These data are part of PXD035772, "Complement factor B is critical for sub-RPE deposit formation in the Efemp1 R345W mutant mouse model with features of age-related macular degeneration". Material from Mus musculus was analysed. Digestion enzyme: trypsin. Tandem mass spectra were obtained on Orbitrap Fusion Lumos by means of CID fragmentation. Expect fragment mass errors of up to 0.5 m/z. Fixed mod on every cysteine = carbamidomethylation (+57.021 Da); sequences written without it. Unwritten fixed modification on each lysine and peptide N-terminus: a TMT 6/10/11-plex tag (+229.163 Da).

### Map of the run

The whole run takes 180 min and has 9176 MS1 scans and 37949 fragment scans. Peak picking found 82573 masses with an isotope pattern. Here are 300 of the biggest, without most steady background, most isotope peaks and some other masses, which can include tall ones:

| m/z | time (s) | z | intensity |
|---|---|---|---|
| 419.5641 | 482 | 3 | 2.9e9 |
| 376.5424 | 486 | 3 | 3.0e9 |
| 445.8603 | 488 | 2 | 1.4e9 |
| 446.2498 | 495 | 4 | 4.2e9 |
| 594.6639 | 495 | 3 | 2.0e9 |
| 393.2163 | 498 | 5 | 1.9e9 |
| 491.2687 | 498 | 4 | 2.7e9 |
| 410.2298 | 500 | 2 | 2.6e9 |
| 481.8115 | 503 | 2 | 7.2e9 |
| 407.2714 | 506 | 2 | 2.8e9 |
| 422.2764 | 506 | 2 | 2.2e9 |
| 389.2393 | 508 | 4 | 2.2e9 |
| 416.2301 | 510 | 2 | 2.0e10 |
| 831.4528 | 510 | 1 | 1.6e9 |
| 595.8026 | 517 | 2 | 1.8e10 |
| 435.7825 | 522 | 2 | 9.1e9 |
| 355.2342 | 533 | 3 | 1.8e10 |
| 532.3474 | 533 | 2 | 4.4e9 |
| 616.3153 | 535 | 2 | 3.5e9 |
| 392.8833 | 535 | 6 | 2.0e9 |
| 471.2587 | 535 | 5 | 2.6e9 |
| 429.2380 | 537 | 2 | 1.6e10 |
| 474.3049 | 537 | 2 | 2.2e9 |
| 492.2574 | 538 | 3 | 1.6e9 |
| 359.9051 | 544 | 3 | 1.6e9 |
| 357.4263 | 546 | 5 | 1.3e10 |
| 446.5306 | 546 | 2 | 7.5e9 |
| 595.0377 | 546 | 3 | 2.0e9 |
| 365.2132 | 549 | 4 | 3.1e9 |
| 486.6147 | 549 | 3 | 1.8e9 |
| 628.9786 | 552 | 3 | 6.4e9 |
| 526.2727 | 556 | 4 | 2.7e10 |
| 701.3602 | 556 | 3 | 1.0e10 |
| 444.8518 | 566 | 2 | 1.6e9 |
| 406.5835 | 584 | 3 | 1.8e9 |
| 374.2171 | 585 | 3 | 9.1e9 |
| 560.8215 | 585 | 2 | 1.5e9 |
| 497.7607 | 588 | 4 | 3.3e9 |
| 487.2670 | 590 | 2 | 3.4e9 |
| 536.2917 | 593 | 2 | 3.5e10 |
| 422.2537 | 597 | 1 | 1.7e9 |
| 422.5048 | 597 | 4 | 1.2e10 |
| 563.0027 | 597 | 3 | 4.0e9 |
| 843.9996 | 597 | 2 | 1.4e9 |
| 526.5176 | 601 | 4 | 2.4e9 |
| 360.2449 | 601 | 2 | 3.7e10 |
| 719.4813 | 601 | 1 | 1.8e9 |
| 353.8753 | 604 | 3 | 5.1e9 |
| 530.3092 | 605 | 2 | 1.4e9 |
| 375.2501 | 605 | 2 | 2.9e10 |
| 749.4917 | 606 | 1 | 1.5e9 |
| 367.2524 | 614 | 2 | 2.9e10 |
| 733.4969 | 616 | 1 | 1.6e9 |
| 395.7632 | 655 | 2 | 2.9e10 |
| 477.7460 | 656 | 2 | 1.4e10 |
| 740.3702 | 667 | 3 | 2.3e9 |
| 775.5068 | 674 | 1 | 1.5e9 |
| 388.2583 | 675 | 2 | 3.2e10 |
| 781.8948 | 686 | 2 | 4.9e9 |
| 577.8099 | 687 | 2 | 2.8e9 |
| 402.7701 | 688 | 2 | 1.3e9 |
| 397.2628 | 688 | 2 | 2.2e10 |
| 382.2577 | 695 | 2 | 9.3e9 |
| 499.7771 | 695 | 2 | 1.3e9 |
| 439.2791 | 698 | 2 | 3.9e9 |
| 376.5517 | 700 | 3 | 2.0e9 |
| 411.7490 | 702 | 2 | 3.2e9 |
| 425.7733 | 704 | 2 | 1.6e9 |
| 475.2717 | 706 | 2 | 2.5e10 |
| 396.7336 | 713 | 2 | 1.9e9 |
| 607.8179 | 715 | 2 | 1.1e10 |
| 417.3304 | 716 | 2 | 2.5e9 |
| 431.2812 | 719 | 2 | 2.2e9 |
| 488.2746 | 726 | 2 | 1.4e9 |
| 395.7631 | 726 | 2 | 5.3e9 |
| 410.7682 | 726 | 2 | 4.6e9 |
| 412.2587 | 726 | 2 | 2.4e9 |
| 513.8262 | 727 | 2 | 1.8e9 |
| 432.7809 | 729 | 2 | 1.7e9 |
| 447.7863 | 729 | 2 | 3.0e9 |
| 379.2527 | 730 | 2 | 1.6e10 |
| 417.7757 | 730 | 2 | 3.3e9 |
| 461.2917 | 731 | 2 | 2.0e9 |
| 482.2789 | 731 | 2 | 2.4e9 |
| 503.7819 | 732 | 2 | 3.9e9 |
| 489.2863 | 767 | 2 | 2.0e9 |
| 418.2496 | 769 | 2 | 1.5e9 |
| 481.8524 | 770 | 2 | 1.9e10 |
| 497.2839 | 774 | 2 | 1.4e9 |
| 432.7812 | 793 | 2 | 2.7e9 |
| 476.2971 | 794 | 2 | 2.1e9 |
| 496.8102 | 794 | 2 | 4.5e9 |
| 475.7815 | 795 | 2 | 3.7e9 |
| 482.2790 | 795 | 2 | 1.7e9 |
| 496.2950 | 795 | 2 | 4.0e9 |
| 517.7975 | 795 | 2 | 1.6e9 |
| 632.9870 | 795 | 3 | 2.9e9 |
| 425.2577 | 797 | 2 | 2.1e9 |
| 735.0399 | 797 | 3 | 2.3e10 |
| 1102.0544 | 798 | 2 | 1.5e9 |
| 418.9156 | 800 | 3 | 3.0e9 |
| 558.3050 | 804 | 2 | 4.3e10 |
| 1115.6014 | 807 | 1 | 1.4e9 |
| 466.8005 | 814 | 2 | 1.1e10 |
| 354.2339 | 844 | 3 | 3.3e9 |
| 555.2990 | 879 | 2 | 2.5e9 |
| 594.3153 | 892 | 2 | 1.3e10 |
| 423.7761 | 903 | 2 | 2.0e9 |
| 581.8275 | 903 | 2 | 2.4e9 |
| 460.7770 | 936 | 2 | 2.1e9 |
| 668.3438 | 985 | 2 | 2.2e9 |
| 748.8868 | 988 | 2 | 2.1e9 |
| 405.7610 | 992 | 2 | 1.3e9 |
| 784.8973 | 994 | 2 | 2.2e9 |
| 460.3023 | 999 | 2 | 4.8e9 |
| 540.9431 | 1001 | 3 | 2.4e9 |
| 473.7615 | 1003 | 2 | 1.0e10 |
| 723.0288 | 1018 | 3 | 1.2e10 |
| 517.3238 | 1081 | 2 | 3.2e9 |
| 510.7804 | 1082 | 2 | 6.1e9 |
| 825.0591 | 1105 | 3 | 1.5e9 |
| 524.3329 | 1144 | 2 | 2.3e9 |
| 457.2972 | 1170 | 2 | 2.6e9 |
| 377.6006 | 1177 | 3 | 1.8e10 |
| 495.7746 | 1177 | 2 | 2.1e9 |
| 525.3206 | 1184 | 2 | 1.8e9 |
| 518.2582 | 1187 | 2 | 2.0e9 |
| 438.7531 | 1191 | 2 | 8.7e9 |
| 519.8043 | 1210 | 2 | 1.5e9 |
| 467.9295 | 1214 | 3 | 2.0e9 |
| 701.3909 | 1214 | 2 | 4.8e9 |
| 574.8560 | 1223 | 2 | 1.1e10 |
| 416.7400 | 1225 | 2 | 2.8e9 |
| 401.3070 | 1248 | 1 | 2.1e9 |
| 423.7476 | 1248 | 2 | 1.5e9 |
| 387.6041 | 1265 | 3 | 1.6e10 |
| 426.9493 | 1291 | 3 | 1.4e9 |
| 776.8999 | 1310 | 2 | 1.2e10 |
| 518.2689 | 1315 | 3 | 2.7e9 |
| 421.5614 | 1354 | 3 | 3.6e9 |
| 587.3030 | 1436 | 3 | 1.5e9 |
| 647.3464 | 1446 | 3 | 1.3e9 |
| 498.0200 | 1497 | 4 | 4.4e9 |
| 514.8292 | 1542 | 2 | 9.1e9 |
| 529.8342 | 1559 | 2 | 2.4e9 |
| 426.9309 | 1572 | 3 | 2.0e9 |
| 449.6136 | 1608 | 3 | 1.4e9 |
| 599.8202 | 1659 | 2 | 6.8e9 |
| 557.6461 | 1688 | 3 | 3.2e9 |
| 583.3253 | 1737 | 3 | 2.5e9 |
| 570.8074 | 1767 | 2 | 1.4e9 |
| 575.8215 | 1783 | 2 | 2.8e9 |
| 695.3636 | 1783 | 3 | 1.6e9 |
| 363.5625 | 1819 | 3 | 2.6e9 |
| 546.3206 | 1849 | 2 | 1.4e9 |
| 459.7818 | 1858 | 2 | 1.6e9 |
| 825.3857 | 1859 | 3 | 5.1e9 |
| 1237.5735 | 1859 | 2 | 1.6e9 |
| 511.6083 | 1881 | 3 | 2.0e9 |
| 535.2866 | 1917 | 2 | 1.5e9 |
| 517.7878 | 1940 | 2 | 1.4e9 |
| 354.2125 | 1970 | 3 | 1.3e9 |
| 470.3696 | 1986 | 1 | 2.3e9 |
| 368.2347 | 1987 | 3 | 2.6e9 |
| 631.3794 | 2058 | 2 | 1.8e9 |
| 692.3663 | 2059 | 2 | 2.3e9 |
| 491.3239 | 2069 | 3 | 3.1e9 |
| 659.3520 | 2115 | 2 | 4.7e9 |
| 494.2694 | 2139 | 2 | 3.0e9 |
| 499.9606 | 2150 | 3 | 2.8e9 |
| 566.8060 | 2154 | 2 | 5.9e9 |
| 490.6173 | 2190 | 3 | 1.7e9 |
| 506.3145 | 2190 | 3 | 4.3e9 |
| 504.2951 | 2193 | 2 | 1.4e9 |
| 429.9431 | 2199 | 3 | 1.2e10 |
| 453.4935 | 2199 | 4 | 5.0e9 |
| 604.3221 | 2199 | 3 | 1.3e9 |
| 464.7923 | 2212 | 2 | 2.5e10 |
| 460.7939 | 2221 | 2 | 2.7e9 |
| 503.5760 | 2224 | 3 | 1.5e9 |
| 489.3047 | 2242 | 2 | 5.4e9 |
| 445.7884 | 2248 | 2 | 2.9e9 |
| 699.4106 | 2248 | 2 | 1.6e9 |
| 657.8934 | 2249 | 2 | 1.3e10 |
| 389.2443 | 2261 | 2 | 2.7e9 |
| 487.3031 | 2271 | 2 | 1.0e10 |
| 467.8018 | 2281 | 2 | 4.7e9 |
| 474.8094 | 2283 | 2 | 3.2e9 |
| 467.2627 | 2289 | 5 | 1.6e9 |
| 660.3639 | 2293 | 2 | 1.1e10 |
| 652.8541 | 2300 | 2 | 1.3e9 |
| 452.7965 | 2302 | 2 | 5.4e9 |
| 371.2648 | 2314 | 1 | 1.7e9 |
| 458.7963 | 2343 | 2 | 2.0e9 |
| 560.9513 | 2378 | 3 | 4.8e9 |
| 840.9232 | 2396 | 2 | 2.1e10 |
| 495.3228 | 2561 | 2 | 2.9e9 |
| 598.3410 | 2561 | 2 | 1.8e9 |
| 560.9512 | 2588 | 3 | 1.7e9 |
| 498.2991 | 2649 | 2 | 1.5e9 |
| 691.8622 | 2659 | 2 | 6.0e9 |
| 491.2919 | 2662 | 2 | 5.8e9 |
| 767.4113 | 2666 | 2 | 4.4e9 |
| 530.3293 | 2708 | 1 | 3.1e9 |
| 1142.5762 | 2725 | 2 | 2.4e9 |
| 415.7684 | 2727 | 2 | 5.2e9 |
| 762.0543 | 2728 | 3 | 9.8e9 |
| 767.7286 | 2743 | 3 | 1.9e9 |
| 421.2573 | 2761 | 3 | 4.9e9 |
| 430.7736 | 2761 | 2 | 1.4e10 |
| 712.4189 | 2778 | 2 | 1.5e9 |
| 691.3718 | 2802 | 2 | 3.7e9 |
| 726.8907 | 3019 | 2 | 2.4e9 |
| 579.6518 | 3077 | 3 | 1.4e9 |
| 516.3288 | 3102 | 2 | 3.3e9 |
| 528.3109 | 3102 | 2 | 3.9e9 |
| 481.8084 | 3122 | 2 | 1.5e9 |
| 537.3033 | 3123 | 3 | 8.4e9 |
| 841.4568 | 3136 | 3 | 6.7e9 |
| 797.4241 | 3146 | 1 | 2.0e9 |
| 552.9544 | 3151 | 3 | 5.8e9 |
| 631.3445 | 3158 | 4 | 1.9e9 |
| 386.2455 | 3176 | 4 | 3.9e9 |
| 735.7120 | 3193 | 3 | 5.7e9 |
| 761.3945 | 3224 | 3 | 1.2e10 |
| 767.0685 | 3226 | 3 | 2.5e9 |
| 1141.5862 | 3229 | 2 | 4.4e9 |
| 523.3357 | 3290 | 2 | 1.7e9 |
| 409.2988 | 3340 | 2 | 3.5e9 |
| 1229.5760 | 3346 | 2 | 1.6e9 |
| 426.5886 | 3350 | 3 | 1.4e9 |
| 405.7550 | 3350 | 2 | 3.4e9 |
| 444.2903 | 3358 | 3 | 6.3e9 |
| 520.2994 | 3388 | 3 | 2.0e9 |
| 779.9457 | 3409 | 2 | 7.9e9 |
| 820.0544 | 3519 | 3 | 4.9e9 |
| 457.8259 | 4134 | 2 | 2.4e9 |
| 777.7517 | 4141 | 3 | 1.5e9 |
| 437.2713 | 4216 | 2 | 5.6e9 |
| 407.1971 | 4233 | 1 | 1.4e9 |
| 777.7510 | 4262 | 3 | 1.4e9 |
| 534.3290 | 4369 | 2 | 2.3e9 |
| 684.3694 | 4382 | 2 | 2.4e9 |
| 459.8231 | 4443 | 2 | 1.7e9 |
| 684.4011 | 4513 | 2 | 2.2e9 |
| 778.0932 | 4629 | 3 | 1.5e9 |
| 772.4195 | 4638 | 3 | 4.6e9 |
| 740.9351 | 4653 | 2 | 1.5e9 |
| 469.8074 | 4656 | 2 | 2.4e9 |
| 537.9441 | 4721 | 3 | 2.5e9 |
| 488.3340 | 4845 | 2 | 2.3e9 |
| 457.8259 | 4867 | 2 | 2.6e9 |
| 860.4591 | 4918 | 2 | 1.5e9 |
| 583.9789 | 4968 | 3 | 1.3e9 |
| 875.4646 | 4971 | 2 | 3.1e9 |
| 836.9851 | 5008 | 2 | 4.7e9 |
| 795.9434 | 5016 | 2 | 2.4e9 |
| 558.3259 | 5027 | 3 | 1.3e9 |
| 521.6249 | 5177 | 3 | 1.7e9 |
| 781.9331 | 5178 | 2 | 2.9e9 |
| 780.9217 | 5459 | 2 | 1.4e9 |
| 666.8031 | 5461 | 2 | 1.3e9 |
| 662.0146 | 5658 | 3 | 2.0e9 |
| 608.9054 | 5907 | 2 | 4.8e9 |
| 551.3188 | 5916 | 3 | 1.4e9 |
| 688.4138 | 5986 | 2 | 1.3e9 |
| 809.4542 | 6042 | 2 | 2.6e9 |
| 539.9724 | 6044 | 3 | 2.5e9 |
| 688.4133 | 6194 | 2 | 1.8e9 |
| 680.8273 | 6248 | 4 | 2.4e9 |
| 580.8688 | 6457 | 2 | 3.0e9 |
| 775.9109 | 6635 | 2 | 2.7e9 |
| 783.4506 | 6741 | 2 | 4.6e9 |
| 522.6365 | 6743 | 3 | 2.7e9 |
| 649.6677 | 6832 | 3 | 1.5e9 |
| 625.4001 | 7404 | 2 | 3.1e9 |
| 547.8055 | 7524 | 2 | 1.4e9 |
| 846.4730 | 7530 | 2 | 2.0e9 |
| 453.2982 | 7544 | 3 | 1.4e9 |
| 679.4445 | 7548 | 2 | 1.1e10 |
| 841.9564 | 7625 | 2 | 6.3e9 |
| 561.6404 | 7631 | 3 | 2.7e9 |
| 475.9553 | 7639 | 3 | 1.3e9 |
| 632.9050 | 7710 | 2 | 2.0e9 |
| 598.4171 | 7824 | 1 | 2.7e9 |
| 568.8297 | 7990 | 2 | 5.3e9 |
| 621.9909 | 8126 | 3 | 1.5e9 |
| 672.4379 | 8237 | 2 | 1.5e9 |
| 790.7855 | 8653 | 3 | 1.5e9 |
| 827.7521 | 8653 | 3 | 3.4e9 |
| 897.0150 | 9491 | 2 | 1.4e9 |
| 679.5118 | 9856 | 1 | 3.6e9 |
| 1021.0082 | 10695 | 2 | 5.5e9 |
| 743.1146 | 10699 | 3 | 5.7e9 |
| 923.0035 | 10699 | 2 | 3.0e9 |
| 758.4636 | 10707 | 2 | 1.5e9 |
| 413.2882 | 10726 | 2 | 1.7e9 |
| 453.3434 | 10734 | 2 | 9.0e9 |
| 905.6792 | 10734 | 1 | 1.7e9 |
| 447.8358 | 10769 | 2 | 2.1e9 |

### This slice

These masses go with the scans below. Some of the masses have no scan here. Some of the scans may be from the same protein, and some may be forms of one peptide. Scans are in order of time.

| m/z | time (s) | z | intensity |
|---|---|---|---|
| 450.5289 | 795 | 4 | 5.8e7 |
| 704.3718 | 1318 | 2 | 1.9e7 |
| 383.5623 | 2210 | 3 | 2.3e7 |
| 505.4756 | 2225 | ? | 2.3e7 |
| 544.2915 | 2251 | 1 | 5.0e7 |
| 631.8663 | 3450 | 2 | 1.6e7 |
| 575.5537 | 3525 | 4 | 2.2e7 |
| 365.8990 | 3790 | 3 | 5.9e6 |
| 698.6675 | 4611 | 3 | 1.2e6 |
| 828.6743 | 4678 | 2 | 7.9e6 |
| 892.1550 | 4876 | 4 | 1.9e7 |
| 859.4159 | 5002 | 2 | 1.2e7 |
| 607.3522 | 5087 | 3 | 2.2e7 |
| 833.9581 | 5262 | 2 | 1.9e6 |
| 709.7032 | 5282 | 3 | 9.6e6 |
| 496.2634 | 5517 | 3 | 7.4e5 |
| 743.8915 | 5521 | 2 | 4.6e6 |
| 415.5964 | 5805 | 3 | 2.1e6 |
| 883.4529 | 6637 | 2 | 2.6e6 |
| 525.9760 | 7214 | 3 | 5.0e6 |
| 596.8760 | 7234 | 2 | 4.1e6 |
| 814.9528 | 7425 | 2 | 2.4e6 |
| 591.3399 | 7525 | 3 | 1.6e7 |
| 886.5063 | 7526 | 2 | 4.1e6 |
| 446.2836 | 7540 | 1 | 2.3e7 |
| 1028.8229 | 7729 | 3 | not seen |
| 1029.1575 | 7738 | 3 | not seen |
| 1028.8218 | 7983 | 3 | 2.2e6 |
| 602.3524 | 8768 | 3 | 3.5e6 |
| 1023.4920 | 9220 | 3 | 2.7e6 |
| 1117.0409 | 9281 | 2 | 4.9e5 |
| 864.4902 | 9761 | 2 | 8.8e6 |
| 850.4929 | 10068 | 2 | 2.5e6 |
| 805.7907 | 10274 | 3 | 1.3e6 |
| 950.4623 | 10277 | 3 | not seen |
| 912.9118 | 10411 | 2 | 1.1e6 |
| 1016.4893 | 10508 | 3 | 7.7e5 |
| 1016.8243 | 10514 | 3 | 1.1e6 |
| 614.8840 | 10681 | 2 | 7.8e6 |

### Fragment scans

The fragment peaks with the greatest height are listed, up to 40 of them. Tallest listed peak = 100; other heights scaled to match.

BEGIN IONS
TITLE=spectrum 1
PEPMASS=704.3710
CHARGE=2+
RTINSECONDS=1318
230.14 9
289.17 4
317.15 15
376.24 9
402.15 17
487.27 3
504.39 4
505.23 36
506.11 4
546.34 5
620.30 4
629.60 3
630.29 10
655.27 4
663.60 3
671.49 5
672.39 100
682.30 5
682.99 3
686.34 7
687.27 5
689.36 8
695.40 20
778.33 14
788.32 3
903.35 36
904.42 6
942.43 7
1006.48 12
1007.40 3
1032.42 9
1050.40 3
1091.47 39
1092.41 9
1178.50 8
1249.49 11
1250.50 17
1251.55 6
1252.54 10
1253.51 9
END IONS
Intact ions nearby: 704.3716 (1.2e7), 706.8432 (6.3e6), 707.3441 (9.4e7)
What each peak is:
289.17: a1
317.15: b1
376.24: y1
487.27: y2-H2O
505.23: y2
506.11: y2 M+1
546.34: y8++
620.30: y3
630.29: b4
687.27: b5
695.40: precursor-H2O++
778.33: y5
788.32: b6
903.35: b7
904.42: b7 M+1
1032.42: b8
1091.47: y8
1092.41: y8 M+1
Suggested sequence: SPSEGTDEK
Probability: 99%
Protein: PH and SEC7 domain-containing protein 3 (Psd3, Q2PFD7)

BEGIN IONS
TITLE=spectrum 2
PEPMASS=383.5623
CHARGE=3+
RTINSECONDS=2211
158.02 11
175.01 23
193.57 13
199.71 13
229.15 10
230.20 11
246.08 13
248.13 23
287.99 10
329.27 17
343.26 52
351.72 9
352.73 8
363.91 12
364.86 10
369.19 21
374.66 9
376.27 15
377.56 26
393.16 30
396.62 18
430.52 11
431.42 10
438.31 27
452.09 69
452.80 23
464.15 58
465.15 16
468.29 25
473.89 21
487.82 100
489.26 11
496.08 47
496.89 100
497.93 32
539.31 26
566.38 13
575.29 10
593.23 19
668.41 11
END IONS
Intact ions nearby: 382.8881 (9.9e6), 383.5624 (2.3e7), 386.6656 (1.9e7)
What each peak is:
158.02: y1-NH3
175.01: y1
193.57: b1++
246.08: y2
343.26: b4++
377.56: precursor-H2O+++
393.16: y3
452.09: b6++
464.15: y4
465.15: y4 M+1
468.29: b2-NH3
487.82: b7++
539.31: b3-NH3
593.23: y5
Suggested sequence: RVAEAFAR
Probability: 99%
Protein: Glycerol-3-phosphate dehydrogenase 1-like protein (Gpd1l, Q3ULJ0)

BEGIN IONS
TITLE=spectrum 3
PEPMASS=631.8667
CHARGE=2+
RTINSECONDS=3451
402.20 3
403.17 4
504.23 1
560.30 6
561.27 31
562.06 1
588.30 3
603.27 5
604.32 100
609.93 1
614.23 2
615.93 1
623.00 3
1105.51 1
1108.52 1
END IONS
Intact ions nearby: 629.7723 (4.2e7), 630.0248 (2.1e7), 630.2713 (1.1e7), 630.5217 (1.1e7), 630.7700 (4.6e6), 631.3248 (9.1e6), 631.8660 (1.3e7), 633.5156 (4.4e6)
What each peak is:
403.17: y7++
604.32: y5
623.00: precursor-H2O++
Suggested sequence: TQLSQLSTR
Probability: 70%
Protein: Kinesin light chain 3 (Klc3, Q91W40), if the peptide is right

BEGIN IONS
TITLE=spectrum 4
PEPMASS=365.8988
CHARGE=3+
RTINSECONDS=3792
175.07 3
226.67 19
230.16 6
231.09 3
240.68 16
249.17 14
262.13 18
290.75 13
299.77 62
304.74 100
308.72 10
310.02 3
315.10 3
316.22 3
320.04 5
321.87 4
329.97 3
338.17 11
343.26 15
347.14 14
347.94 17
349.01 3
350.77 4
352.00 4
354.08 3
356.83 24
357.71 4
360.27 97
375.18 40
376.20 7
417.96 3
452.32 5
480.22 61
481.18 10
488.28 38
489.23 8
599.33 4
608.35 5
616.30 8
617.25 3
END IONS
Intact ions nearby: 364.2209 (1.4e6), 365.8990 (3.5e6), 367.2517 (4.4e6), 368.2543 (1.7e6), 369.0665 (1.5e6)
What each peak is:
175.07: y1
240.68: b2++
262.13: y2
299.77: y5-H2O++
304.74: b3++
308.72: y5++
343.26: b1
375.18: y3
376.20: y3 M+1
417.96: b5++
480.22: b2
481.18: b2 M+1
488.28: y4
489.23: y4 M+1
599.33: y5-NH3
608.35: b3
616.30: y5
617.25: y5 M+1
Suggested sequence: IHQLLSR
Probability: 99%
Protein: Ectonucleoside triphosphate diphosphohydrolase 2 (Entpd2, O55026)

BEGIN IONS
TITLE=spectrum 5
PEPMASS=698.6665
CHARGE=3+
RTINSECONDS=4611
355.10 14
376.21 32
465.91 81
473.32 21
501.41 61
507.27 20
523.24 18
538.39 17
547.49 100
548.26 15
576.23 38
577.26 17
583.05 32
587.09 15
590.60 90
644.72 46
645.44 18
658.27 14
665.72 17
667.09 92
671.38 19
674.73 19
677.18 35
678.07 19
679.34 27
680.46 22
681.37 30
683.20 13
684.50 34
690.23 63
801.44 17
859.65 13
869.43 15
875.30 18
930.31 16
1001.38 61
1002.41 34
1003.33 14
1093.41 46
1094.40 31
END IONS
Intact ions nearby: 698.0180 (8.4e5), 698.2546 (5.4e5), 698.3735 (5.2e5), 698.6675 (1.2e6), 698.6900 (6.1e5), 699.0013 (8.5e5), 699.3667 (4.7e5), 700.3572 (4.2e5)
What each peak is:
376.21: y1
501.41: b7++
507.27: y2
538.39: y8-H2O++
547.49: y8++
576.23: b3
577.26: b3 M+1
583.05: y9++
679.34: y4
801.44: b5
930.31: b6
1001.38: b7
1002.41: b7 M+1
1093.41: y8
1094.40: y8 M+1
Suggested sequence: SQMPQEAPDDSGDMK
Probability: 99%
Protein: Ankycorbin (Rai14, Q9EP71)

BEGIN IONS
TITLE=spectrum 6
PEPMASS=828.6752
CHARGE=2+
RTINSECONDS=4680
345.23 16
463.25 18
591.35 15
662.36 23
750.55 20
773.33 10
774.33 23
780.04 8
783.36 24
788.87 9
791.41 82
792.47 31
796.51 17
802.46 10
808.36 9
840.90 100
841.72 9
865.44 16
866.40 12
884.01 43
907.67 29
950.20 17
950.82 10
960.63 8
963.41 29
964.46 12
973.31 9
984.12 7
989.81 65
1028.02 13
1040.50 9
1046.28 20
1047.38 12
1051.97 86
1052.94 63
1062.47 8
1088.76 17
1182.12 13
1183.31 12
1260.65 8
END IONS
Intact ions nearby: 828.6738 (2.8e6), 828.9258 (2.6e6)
What each peak is: none
Suggested sequence: no confident match

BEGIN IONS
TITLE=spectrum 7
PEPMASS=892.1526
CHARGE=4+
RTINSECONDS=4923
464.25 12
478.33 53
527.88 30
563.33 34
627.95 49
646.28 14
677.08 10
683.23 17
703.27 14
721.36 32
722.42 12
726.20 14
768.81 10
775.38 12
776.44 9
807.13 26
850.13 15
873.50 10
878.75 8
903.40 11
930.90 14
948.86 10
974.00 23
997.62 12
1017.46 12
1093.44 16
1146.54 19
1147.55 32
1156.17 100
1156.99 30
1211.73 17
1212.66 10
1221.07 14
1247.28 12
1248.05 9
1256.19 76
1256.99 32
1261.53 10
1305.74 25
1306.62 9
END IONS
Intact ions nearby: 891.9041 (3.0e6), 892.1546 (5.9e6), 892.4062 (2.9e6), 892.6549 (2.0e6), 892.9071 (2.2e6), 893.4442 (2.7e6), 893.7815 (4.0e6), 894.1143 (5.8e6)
What each peak is:
478.33: b7++
527.88: b8++
563.33: b9++
627.95: b10++
646.28: y6
683.23: b17+++
703.27: b5-H2O
721.36: b5
722.42: b5 M+1
726.20: b18+++
768.81: b19+++
775.38: y7
807.13: b20+++
903.40: y9
930.90: b24+++
948.86: y26+++
974.00: b25+++
997.62: b26+++
1017.46: y10
1093.44: b29+++
1146.54: y11
1156.17: y21++
1211.73: y22-H2O++
1256.19: y23++
1261.53: y12
1305.74: y24++
Suggested sequence: TAMSTPHVAEPAENEHDEQDENGAEASAELR at M+1
Probability: 35%
Close rivals: TAMSTPHVAEPAEN(deam)EHDEQDENGAEASAELR (prob. 35%); TAMSTPHVAEPAENEHDEQ(deam)DENGAEASAELR (prob. 10%); TAMSTPHVAEPAENEHDEQDEN(deam)GAEASAELR (prob. 5%)
Protein: Moesin (Msn, P26041)

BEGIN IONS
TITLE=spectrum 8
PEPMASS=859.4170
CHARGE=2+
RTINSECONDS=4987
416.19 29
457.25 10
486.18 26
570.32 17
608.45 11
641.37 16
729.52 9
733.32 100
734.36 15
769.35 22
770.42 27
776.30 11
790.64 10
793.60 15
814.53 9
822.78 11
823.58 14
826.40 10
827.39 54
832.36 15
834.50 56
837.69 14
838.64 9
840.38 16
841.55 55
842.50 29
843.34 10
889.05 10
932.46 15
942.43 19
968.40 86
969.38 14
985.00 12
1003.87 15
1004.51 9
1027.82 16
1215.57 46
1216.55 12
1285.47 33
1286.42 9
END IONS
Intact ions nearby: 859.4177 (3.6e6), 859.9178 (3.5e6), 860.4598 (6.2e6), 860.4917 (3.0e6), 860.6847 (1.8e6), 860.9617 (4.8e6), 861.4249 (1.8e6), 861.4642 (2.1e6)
What each peak is: none
Suggested sequence: unidentified

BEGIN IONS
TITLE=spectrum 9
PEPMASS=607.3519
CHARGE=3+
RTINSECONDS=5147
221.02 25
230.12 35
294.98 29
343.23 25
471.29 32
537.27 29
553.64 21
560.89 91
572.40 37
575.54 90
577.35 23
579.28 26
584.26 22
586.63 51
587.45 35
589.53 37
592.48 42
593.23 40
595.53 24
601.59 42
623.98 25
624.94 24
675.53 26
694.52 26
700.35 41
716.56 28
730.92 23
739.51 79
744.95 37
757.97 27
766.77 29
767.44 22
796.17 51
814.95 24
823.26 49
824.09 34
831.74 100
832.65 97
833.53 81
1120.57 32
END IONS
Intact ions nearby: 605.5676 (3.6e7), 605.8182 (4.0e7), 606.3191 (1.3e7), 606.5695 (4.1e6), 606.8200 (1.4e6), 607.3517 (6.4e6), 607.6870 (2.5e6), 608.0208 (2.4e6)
What each peak is:
343.23: b1
471.29: b2
586.63: b3
589.53: y3
601.59: precursor-H2O+++
675.53: y9++
739.51: y10++
814.95: b10-H2O++ or b10-NH3++
Suggested sequence: LQDLFQQEKGR
Probability: 50%
Protein: 1-phosphatidylinositol 3-phosphate 5-kinase (Pikfyve, Q9Z1T6), if the peptide is right

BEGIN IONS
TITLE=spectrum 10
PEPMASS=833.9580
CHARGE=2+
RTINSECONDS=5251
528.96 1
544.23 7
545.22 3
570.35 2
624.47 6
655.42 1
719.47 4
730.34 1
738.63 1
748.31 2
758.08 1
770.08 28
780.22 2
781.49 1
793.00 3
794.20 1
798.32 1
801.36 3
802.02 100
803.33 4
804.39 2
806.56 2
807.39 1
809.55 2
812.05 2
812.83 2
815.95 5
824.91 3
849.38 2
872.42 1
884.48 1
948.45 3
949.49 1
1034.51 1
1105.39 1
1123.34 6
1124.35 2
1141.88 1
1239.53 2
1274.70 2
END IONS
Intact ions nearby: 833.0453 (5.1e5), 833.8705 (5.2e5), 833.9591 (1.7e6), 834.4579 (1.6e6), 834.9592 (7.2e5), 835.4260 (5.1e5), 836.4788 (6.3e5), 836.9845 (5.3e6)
What each peak is:
719.47: y4
801.36: b6
824.91: precursor-H2O++
948.45: b7
949.49: b7 M+1
Suggested sequence: VVAACAM(ox)PVM(ox)K
Probability: 90%
Protein: NADH-ubiquinone oxidoreductase 75 kDa subunit, mitochondrial (Ndufs1, Q91VD9)

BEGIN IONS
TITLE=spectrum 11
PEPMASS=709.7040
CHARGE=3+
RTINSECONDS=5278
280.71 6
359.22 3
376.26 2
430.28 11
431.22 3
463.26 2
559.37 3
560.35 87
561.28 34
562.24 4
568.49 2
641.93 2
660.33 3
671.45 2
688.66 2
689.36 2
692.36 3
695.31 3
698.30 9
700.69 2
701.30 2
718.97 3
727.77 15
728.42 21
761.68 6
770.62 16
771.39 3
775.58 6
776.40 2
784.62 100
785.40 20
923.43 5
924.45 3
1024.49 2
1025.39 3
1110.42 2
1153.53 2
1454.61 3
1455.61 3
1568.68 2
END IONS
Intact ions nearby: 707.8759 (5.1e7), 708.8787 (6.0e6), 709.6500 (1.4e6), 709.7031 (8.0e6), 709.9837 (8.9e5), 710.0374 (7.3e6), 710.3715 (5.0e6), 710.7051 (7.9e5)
What each peak is:
280.71: y3++
376.26: y1
430.28: b2
431.22: b2 M+1
463.26: y2
560.35: y3
561.28: y3 M+1
641.93: b11++
718.97: b13-H2O++
727.77: b13++
775.58: b14-H2O++
784.62: b14++
923.43: b8
924.45: b8 M+1
1024.49: b9
1153.53: b10
1454.61: b13
1455.61: b13 M+1
Suggested sequence: EAPGPNGATEEDGIPSK
Probability: 99%
Protein: Choline-phosphate cytidylyltransferase A (Pcyt1a, P49586)

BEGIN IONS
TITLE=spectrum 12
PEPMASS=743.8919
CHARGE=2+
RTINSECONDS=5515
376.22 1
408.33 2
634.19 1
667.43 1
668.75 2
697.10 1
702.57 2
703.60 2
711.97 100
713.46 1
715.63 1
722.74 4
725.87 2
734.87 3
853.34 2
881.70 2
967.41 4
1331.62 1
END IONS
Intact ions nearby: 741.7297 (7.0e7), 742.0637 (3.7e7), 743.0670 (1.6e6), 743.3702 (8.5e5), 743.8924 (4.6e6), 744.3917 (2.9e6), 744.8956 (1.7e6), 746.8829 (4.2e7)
What each peak is:
376.22: y1
634.19: b4
667.43: y3
734.87: precursor-H2O++
853.34: y4
Suggested sequence: AGM(ox)EWYQK
Probability: 90%
Protein: Dermatopontin (Dpt, Q9QZZ6)

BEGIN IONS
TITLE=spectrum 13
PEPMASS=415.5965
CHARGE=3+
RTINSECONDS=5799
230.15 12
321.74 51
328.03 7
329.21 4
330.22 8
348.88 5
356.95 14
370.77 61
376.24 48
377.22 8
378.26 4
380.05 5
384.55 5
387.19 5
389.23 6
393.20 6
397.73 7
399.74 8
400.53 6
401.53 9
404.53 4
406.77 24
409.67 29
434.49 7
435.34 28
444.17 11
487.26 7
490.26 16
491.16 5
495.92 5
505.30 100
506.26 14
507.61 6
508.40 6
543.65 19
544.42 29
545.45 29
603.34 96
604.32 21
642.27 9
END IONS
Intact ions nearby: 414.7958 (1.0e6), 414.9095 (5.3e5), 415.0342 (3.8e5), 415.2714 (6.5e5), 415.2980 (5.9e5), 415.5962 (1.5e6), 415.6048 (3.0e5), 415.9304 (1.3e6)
What each peak is:
370.77: y5++
376.24: y1
399.74: b5++
409.67: precursor-H2O+++
487.26: b2-H2O
505.30: b2
506.26: b2 M+1
544.42: y3
Suggested sequence: FQPVPAK
Probability: 98%
Protein: [F-actin]-monooxygenase MICAL3 (Mical3, Q8CJ19)

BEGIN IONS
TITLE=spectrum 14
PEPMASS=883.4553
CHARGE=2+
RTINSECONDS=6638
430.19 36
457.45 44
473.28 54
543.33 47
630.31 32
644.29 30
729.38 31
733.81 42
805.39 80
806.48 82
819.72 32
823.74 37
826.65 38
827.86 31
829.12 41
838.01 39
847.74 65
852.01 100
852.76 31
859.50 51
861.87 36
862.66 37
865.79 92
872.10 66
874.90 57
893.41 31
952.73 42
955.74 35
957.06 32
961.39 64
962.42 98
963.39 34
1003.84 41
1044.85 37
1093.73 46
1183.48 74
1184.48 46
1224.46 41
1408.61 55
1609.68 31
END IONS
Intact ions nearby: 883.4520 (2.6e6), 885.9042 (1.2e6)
What each peak is:
430.19: b2
543.33: b3
630.31: b4
805.39: y7
961.39: b7
Suggested sequence: EALSSEDSTLLESR
Probability: 90%
Protein: 1-phosphatidylinositol 3-phosphate 5-kinase (Pikfyve, Q9Z1T6)

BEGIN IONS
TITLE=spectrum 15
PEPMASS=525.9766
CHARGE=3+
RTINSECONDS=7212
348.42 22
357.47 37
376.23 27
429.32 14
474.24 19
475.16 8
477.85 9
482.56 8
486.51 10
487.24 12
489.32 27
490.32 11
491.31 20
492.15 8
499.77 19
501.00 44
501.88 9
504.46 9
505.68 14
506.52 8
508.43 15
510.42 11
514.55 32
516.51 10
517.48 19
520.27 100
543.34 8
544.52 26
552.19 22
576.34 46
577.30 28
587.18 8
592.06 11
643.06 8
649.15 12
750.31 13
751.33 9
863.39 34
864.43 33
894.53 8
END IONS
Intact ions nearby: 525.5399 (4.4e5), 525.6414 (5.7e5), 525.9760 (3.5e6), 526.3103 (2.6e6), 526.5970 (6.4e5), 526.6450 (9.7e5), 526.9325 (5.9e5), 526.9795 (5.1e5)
What each peak is:
357.47: y4++
376.23: y1
474.24: b2
475.16: b2 M+1
489.32: y2
490.32: y2 M+1
501.00: b6++
520.27: precursor-H2O+++
544.52: b7++
576.34: y3
587.18: b3
750.31: b4
863.39: b5
Suggested sequence: EDLYLHSLK
Probability: 90%
Protein: Transcobalamin-2 (Tcn2, O88968)

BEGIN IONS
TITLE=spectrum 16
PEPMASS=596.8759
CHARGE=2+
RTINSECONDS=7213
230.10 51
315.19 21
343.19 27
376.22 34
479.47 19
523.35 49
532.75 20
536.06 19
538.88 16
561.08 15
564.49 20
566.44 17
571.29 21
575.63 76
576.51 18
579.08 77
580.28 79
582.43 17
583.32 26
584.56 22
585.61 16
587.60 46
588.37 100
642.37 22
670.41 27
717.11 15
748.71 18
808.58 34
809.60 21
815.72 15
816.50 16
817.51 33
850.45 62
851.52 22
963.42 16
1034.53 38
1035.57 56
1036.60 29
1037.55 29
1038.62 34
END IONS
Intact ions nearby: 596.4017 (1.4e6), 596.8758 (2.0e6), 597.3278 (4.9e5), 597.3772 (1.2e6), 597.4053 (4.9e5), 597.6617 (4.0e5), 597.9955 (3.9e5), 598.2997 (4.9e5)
What each peak is:
315.19: a1
343.19: b1
376.22: y1
523.35: y2
580.28: y3
587.60: precursor-H2O++
642.37: a5
670.41: b5
817.51: b6
850.45: y6
851.52: y6 M+1
Suggested sequence: INVGGFK
Probability: 40%
Close rivals: LNVGGFK (prob. 40%)
Mass alone cannot separate the I and L versions.
Protein: Delayed-rectifier potassium channel regulatory subunit KCNS2 (Kcns2, O35174) (or a close relative), if the peptide is right

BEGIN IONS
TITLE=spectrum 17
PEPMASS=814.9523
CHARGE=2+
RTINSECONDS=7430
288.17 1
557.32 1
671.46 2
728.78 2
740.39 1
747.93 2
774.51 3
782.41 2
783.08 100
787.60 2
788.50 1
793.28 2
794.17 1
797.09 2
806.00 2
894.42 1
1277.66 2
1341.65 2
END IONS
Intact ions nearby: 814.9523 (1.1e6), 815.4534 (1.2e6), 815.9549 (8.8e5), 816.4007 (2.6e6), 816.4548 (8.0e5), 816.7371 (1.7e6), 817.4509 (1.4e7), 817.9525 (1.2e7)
What each peak is:
288.17: y2
557.32: b3
1341.65: b10
Suggested sequence: AQQNPM(ox)LLAELR
Probability: 90%
Protein: Dystrobrevin beta (Dtnb, O70585)

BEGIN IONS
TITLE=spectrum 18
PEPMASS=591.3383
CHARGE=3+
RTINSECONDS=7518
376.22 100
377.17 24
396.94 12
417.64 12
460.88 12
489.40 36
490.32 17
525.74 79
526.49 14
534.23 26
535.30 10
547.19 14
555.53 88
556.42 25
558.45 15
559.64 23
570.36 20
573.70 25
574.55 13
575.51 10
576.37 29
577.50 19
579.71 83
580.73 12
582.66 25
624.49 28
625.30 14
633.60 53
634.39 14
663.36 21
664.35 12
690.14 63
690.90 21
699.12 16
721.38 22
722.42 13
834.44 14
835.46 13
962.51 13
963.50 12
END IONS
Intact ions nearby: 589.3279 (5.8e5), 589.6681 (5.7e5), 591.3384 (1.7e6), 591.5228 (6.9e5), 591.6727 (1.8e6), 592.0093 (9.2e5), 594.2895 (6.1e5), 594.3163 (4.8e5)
What each peak is:
376.22: y1
377.17: y1 M+1
417.64: b5++
489.40: y2
526.49: y7++
555.53: b7++
558.45: b3 or y3-H2O
576.37: y3
633.60: b9-H2O++
663.36: y4
690.14: b10-H2O++
699.12: b10++
721.38: b4
722.42: b4 M+1
834.44: b5
962.51: b6
Suggested sequence: NTLYLQM(ox)SSLK
Probability: 99%
Protein: MAb 44B1 heavy chain (HC, A0A0E4B366)

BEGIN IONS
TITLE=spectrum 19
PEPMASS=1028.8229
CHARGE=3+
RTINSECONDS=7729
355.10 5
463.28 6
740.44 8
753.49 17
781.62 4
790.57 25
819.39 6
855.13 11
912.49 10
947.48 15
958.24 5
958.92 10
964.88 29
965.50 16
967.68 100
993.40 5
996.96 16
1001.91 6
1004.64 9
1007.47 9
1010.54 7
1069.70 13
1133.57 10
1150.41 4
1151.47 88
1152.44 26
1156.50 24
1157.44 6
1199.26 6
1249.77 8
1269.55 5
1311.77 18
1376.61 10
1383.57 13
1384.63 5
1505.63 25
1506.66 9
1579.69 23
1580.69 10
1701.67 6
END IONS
What each peak is:
463.28: y2
740.44: y4
753.49: b11++
790.57: y12++
819.39: b5
855.13: y13++
912.49: y6
947.48: b6
958.92: y15-NH3++ or y15-H2O++
964.88: b15++
967.68: y15++
1004.64: b7
1010.54: y7-NH3
1069.70: y17++
1133.57: y18++ or b8-H2O
1151.47: b8
1152.44: b8 M+1
1156.50: y8
1157.44: y8 M+1
1199.26: y19++
1249.77: y20++
1269.55: y9
1311.77: b21++
1376.61: b10
1383.57: y10
1384.63: y10 M+1
1505.63: b11
1506.66: b11 M+1
1579.69: y12
1580.69: y12 M+1
1701.67: b13
Suggested sequence: EEVTMQGM(ox)PQEPVNIEDGDNYSK
Probability: 98%
Protein: Ankyrin-2 (Ank2, Q8C8R3)

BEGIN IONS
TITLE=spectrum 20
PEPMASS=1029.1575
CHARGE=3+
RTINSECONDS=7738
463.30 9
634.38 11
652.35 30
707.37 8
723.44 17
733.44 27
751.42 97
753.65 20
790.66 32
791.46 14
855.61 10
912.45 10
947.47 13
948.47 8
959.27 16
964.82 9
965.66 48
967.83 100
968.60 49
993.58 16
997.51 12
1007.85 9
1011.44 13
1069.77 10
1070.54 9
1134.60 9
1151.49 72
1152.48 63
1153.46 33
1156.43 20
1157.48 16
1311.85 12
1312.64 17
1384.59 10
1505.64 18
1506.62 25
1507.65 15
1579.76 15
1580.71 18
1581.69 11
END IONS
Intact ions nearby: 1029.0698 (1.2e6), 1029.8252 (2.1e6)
What each peak is:
463.30: y2
723.44: y4-NH3
753.65: b11++
790.66: y12++
912.45: y6
947.47: b6
948.47: b6 M+1
964.82: b15++
967.83: y15++
1069.77: y17++
1151.49: b8
1152.48: b8 M+1
1156.43: y8
1157.48: y8 M+1
1311.85: b21++
1505.64: b11
1579.76: y12
Suggested sequence: EEVTMQGM(ox)PQEPVNIEDGDNYSK at M+1
Probability: 70%
Close rivals: EEVTM(ox)QGMPQEPVNIEDGDNYSK at M+1 (prob. 15%)
Too few site-determining ions to place the modification firmly.
Protein: Ankyrin-2 (Ank2, Q8C8R3)

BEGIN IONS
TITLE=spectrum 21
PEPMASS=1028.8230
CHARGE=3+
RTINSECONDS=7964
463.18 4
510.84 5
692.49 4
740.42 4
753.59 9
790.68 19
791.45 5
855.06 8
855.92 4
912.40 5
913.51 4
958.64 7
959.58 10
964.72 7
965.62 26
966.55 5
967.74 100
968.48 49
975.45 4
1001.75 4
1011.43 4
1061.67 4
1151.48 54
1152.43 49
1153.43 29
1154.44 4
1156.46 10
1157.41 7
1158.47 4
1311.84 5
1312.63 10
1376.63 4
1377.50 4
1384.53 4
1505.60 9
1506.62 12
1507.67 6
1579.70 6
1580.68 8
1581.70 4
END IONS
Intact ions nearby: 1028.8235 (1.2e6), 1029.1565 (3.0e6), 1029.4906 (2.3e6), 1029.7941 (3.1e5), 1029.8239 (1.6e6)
The same precursor as scan 19, but 4 min later. A modification may sit on another residue here, which would move the fragments between the two sites. Shared peaks include that scan's y2, y4, y6, y8, y12, y12++, y13++ and y15++.
What each peak is:
463.18: y2
692.49: y10++
740.42: y4
753.59: b11++
790.68: y12++
855.06: y13++
912.40: y6
913.51: y6 M+1
967.74: y15++
1061.67: y17++
1151.48: b8
1152.43: b8 M+1
1156.46: y8
1157.41: y8 M+1
1376.63: b10
1377.50: b10 M+1
1505.60: b11
1579.70: y12
Suggested sequence: EEVTM(ox)QGMPQEPVNIEDGDNYSK
Probability: 80%
Close rivals: EEVTMQGM(ox)PQEPVNIEDGDNYSK (prob. 10%)
Too few site-determining ions to place the modification firmly.
Protein: Ankyrin-2 (Ank2, Q8C8R3)

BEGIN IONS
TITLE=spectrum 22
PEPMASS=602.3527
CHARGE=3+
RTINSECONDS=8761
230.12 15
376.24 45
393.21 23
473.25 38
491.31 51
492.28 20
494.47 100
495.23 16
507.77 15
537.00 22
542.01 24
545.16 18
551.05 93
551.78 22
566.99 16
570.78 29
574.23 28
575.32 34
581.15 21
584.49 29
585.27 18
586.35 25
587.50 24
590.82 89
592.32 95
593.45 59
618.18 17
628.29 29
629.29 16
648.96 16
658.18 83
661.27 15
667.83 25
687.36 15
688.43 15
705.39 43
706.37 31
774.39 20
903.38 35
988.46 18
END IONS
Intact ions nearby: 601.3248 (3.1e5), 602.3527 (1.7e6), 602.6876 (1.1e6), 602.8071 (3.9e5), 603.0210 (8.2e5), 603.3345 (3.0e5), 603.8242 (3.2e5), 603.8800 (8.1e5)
What each peak is:
376.24: y1
473.25: y2-H2O
491.31: y2
492.28: y2 M+1
494.47: b8++
542.01: b9-H2O++
551.05: b9++
574.23: y3-H2O
575.32: y3-NH3
592.32: y3
628.29: b4
629.29: b4 M+1
648.96: b11-H2O++
658.18: b11++
687.36: y4-H2O
705.39: y4
Suggested sequence: DAVITSNGLLTDK
Probability: 99%
Protein: Alpha-aminoadipic semialdehyde synthase, mitochondrial (Aass, Q99K67)

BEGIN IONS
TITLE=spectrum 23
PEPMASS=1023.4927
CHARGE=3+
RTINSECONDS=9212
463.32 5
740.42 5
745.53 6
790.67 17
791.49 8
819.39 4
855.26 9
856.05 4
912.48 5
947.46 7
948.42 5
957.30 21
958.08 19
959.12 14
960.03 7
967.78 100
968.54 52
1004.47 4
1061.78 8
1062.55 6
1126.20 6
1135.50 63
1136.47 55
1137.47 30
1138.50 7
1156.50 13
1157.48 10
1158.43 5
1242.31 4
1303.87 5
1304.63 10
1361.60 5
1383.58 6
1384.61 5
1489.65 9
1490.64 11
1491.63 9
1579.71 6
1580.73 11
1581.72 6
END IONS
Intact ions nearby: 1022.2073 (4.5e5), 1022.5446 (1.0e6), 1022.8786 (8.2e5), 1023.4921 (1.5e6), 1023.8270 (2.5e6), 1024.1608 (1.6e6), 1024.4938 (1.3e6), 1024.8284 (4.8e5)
Relative to scan 19, the neutral mass is about 15.99 Da lighter. Shared peaks include scan 19's y2, y4, y6, y8, y10, y12, y12++ and y15++. Shifted by that mass, divided by the ion's charge: that scan's b8 to 1135.50, b11 to 1489.65, b11++ to 745.53, b15++ to 957.30, y17++ to 1061.78.
What each peak is:
463.32: y2
740.42: y4
745.53: b11++
790.67: y12++
819.39: b5
855.26: y13++ or y5
912.48: y6
947.46: b6
948.42: b6 M+1
957.30: b15++
967.78: y15++
1004.47: b7
1061.78: y17++
1135.50: b8
1136.47: b8 M+1
1156.50: y8
1157.48: y8 M+1
1383.58: y10
1384.61: y10 M+1
1489.65: b11
1579.71: y12
Suggested sequence: EEVTMQGMPQEPVNIEDGDNYSK
Probability: 99%
Protein: Ankyrin-2 (Ank2, Q8C8R3)

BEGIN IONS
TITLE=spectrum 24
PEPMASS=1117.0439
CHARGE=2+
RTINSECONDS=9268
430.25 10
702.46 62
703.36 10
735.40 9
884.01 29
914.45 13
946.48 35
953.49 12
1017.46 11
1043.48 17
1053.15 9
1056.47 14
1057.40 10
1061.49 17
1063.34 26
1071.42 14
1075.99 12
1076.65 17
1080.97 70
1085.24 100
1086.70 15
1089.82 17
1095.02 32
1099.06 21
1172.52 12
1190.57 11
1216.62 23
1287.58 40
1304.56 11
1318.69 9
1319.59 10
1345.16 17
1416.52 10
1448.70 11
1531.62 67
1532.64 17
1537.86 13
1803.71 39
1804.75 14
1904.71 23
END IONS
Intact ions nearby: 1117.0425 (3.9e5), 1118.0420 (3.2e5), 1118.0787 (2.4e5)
What each peak is:
430.25: b2
702.46: y6
703.36: y6 M+1
914.45: b6
946.48: y8
1043.48: b7
1061.49: y9
1172.52: b8
1190.57: y10
1287.58: b9
1319.59: y11
1416.52: b10
1448.70: y12
1531.62: b11
1532.64: b11 M+1
1803.71: y15
1804.75: y15 M+1
1904.71: y16
Suggested sequence: VTPEEEEEDEDGIIMIR
Probability: 99%
Protein: Sodium/hydrogen exchanger 1 (Slc9a1, Q61165)

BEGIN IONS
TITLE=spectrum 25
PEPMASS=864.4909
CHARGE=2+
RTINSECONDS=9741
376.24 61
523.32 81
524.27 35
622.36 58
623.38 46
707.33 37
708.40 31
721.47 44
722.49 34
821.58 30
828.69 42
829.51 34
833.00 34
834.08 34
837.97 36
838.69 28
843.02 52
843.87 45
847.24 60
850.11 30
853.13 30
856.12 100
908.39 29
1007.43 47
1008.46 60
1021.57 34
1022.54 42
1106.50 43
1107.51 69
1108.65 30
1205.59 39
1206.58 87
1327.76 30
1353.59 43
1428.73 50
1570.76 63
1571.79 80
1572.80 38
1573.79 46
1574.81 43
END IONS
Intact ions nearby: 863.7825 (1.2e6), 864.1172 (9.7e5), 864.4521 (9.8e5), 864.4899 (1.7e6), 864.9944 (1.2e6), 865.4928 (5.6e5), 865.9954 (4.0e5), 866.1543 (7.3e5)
What each peak is:
376.24: y1
523.32: y2
524.27: y2 M+1
622.36: y3
721.47: y4
908.39: b6
1007.43: b7
1106.50: b8
1205.59: b9
Suggested sequence: ATNSSW(diox)VVVFK
Probability: 70%
Protein: Clathrin coat assembly protein AP180 (Snap91, Q61548), if the peptide is right

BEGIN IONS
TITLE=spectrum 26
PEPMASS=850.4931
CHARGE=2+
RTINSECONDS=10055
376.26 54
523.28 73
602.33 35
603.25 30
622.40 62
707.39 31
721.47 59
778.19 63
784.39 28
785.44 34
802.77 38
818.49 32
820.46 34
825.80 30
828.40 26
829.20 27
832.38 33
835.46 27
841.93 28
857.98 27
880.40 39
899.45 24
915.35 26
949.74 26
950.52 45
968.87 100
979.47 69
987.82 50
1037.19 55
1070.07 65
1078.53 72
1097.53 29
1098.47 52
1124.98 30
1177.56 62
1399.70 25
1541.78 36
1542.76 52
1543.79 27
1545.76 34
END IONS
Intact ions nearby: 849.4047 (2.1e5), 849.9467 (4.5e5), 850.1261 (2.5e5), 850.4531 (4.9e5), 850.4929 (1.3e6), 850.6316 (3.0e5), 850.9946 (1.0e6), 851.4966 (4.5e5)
What each peak is:
376.26: y1
523.28: y2
622.40: y3
721.47: y4
820.46: y5
880.40: b6
979.47: b7
1078.53: b8
1097.53: y7
1177.56: b9
1399.70: y10
Suggested sequence: ATNSSW(kyn)VVVFK
Probability: 90%
Protein: Clathrin coat assembly protein AP180 (Snap91, Q61548)

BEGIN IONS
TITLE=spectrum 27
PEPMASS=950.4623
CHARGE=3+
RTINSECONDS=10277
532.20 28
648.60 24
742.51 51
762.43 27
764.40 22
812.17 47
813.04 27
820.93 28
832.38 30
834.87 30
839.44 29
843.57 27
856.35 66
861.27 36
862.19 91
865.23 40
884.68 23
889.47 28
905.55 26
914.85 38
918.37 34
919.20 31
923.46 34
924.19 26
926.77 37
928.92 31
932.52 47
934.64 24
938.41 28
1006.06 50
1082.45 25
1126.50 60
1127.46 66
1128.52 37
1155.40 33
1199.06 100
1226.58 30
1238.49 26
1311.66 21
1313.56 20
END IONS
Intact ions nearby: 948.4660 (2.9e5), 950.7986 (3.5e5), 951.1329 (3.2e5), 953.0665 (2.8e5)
What each peak is:
742.51: b10++
764.40: y5-H2O
834.87: b12++
839.44: y6
884.68: b13++
932.52: b14-H2O++
1006.06: b15++
1082.45: y8
1155.40: b7
1238.49: y10 or b8-H2O
Suggested sequence: M(ox)TCQEFITNLQGVNEGGDFSK
Probability: 60%
Protein: PH and SEC7 domain-containing protein 3 (Psd3, Q2PFD7), if the peptide is right

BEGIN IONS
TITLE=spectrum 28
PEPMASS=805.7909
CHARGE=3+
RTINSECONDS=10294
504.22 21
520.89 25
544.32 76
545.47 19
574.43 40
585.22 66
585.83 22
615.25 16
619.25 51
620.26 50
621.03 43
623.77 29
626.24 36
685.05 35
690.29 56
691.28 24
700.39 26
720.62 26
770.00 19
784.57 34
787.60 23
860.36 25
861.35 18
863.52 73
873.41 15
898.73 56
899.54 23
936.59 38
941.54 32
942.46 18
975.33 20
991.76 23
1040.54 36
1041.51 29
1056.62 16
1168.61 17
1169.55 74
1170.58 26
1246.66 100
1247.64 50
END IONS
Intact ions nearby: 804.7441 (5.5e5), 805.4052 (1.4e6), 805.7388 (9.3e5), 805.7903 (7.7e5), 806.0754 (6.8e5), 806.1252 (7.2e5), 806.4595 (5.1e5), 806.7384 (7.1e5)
What each peak is:
544.32: y3
545.47: y3 M+1
574.43: b9++
585.22: y9++
615.25: y4
623.77: b10++
873.41: y6
936.59: b16++
1169.55: y9
1170.58: y9 M+1
1246.66: b10
1247.64: b10 M+1
Suggested sequence: IITVSSM(ox)LGVPAQEEAPAK
Probability: 60%
Protein: Thiamine-triphosphatase (Thtpa, Q8JZL3), if the peptide is right

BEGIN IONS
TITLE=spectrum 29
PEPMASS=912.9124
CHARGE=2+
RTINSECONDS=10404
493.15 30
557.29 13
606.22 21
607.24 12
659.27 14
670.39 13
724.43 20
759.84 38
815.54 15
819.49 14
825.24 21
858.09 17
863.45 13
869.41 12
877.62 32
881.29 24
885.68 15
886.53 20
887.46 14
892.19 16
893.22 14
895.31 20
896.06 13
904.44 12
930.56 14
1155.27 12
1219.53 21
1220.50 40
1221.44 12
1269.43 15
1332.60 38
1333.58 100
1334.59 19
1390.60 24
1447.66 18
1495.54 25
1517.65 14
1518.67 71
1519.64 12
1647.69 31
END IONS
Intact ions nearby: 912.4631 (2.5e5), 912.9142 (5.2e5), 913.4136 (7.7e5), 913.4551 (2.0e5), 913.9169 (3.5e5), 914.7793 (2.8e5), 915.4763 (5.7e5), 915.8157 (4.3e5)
What each peak is:
493.15: y5
557.29: b3
606.22: y6
670.39: b4
1155.27: y11
1219.53: b9
1332.60: b10
1517.65: b13
Suggested sequence: TPELGDDDFLGGAEC
Probability: 80%
Protein: Copine-1 (Cpne1, Q8C166), if the peptide is right

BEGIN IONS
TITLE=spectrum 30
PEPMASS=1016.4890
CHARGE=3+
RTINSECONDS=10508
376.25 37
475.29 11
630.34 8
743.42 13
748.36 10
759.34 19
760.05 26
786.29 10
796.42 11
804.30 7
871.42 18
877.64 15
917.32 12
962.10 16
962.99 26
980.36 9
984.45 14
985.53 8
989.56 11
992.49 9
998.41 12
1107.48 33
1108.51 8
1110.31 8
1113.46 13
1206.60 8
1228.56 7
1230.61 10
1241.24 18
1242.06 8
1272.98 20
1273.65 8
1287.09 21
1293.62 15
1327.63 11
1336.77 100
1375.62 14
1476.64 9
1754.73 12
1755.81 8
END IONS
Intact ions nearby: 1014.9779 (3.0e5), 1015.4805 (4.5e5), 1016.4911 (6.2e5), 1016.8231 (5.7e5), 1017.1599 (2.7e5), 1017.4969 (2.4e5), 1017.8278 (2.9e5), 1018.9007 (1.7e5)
What each peak is:
376.25: y1
475.29: y2
630.34: b4
743.42: b5
748.36: y4
786.29: y11++
796.42: b12++
871.42: b6
877.64: y5 or b13++
962.10: b15-H2O++
992.49: y6
1107.48: y7
1108.51: y7 M+1
1113.46: b8
1206.60: y8
1228.56: b9
1230.61: b19++
1287.09: b20++
1293.62: y9
1327.63: b21-H2O++
1336.77: b21++
1375.62: b10
1476.64: b11
1754.73: b13
1755.81: b13 M+1
Suggested sequence: AEEALQNQDFTDYSVDDECLVK
Probability: 99%
Protein: Tetratricopeptide repeat protein 39B (Ttc39b, Q8BYY4)

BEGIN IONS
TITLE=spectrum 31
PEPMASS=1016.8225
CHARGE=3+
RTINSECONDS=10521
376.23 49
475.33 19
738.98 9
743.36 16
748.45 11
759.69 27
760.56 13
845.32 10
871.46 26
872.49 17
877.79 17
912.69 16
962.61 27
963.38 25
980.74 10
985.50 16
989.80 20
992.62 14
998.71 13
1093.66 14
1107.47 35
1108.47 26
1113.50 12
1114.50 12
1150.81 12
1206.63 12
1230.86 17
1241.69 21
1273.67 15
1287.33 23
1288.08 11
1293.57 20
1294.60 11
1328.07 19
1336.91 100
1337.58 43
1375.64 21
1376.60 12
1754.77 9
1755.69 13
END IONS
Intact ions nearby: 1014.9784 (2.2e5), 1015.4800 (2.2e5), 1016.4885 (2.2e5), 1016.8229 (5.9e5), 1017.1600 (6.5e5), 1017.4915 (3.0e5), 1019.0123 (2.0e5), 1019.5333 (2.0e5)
What each peak is:
376.23: y1
475.33: y2
738.98: b11++
743.36: b5
748.45: y4
871.46: b6
872.49: b6 M+1
877.79: b13++
912.69: b14-H2O++
985.50: b7
992.62: y6
1107.47: y7
1108.47: y7 M+1
1113.50: b8
1150.81: b18++
1206.63: y8
1230.86: b19++
1287.33: b20++
1293.57: y9
1294.60: y9 M+1
1328.07: b21-H2O++ or b21-NH3++
1336.91: b21++
1375.64: b10
1376.60: b10 M+1
1754.77: b13
Suggested sequence: AEEALQNQDFTDYSVDDECLVK at M+1
Probability: 98%
Protein: Tetratricopeptide repeat protein 39B (Ttc39b, Q8BYY4)

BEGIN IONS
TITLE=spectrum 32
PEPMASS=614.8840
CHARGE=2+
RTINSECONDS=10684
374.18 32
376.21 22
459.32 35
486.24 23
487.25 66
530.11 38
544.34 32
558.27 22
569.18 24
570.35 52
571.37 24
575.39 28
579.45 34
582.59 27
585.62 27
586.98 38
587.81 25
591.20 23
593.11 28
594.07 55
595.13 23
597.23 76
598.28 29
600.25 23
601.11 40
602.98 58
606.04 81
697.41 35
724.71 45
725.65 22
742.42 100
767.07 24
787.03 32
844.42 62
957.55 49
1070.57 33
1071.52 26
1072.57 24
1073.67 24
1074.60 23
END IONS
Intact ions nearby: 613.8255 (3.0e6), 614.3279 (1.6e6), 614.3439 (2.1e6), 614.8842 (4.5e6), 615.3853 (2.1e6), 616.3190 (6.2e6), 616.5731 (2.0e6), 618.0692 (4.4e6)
What each peak is:
374.18: b2
459.32: a3
487.25: b3
606.04: precursor-H2O++
697.41: b5
742.42: y6
844.42: b6
957.55: b7
Suggested sequence: SGIPIFLPR
Probability: 98%
Protein: Melanophilin (Mlph, Q91V27)

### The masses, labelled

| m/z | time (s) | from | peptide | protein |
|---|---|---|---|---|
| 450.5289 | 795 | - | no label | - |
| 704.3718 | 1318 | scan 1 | SPSEGTDEK | Psd3 |
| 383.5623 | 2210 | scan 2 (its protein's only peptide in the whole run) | RVAEAFAR | Gpd1l (rests on one peptide) |
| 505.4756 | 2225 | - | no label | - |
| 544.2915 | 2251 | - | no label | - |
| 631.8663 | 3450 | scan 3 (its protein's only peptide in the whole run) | TQLSQLSTR (uncertain) | Klc3, if the peptide is right (rests on one peptide) |
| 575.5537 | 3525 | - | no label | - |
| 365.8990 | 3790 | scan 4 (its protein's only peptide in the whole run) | IHQLLSR | Entpd2 (rests on one peptide) |
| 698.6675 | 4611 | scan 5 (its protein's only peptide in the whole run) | SQMPQEAPDDSGDMK | Rai14 (rests on one peptide) |
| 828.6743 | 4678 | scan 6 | no label | - |
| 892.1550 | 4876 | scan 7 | TAMSTPHVAEPAENEHDEQDENGAEASAELR at M+1 (modification uncertain) | Msn |
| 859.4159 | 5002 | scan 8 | no label | - |
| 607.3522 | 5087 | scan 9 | LQDLFQQEKGR (only a guess) | Pikfyve, if the peptide is right |
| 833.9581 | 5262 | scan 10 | VVAACAM(ox)PVM(ox)K | Ndufs1 |
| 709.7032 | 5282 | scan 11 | EAPGPNGATEEDGIPSK | Pcyt1a |
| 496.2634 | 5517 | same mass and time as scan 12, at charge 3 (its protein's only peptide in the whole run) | AGM(ox)EWYQK | Dpt (rests on one peptide) |
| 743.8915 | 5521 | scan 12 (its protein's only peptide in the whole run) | AGM(ox)EWYQK | Dpt (rests on one peptide) |
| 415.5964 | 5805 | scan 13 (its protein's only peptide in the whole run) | FQPVPAK | Mical3 (rests on one peptide) |
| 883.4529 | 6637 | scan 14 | EALSSEDSTLLESR | Pikfyve |
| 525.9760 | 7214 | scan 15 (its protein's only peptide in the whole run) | EDLYLHSLK | Tcn2 (rests on one peptide) |
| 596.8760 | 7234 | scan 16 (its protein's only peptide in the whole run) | INVGGFK (only a guess) | Kcns2 (or a close relative), if the peptide is right (rests on one peptide) |
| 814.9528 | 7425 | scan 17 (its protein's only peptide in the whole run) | AQQNPM(ox)LLAELR | Dtnb (rests on one peptide) |
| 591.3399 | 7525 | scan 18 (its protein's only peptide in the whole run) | NTLYLQM(ox)SSLK | MAb 44B1 heavy chain (A0A0E4B366) (rests on one peptide) |
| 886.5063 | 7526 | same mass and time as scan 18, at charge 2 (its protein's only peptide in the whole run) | NTLYLQM(ox)SSLK | MAb 44B1 heavy chain (A0A0E4B366) (rests on one peptide) |
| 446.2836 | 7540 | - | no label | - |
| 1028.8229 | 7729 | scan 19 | EEVTMQGM(ox)PQEPVNIEDGDNYSK | Ank2 |
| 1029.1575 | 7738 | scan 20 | EEVTMQGM(ox)PQEPVNIEDGDNYSK at M+1 (site uncertain) | Ank2 |
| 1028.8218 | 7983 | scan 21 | EEVTM(ox)QGMPQEPVNIEDGDNYSK (site uncertain) | Ank2 |
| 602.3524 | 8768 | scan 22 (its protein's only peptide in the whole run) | DAVITSNGLLTDK | Aass (rests on one peptide) |
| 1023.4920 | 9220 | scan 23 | EEVTMQGMPQEPVNIEDGDNYSK | Ank2 |
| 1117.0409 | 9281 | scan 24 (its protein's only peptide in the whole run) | VTPEEEEEDEDGIIMIR | Slc9a1 (rests on one peptide) |
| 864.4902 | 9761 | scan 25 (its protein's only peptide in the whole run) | ATNSSW(diox)VVVFK (uncertain) | Snap91, if the peptide is right (rests on one peptide) |
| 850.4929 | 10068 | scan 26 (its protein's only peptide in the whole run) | ATNSSW(kyn)VVVFK | Snap91 (rests on one peptide) |
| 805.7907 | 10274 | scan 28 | IITVSSM(ox)LGVPAQEEAPAK (uncertain) | Thtpa, if the peptide is right |
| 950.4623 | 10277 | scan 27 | M(ox)TCQEFITNLQGVNEGGDFSK (uncertain) | Psd3, if the peptide is right |
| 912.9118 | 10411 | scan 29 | TPELGDDDFLGGAEC (uncertain) | Cpne1, if the peptide is right |
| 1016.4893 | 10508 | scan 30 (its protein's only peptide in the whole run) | AEEALQNQDFTDYSVDDECLVK | Ttc39b (rests on one peptide) |
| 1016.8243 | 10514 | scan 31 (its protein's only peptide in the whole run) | AEEALQNQDFTDYSVDDECLVK at M+1 | Ttc39b (rests on one peptide) |
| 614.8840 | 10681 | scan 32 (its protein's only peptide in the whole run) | SGIPIFLPR | Mlph (rests on one peptide) |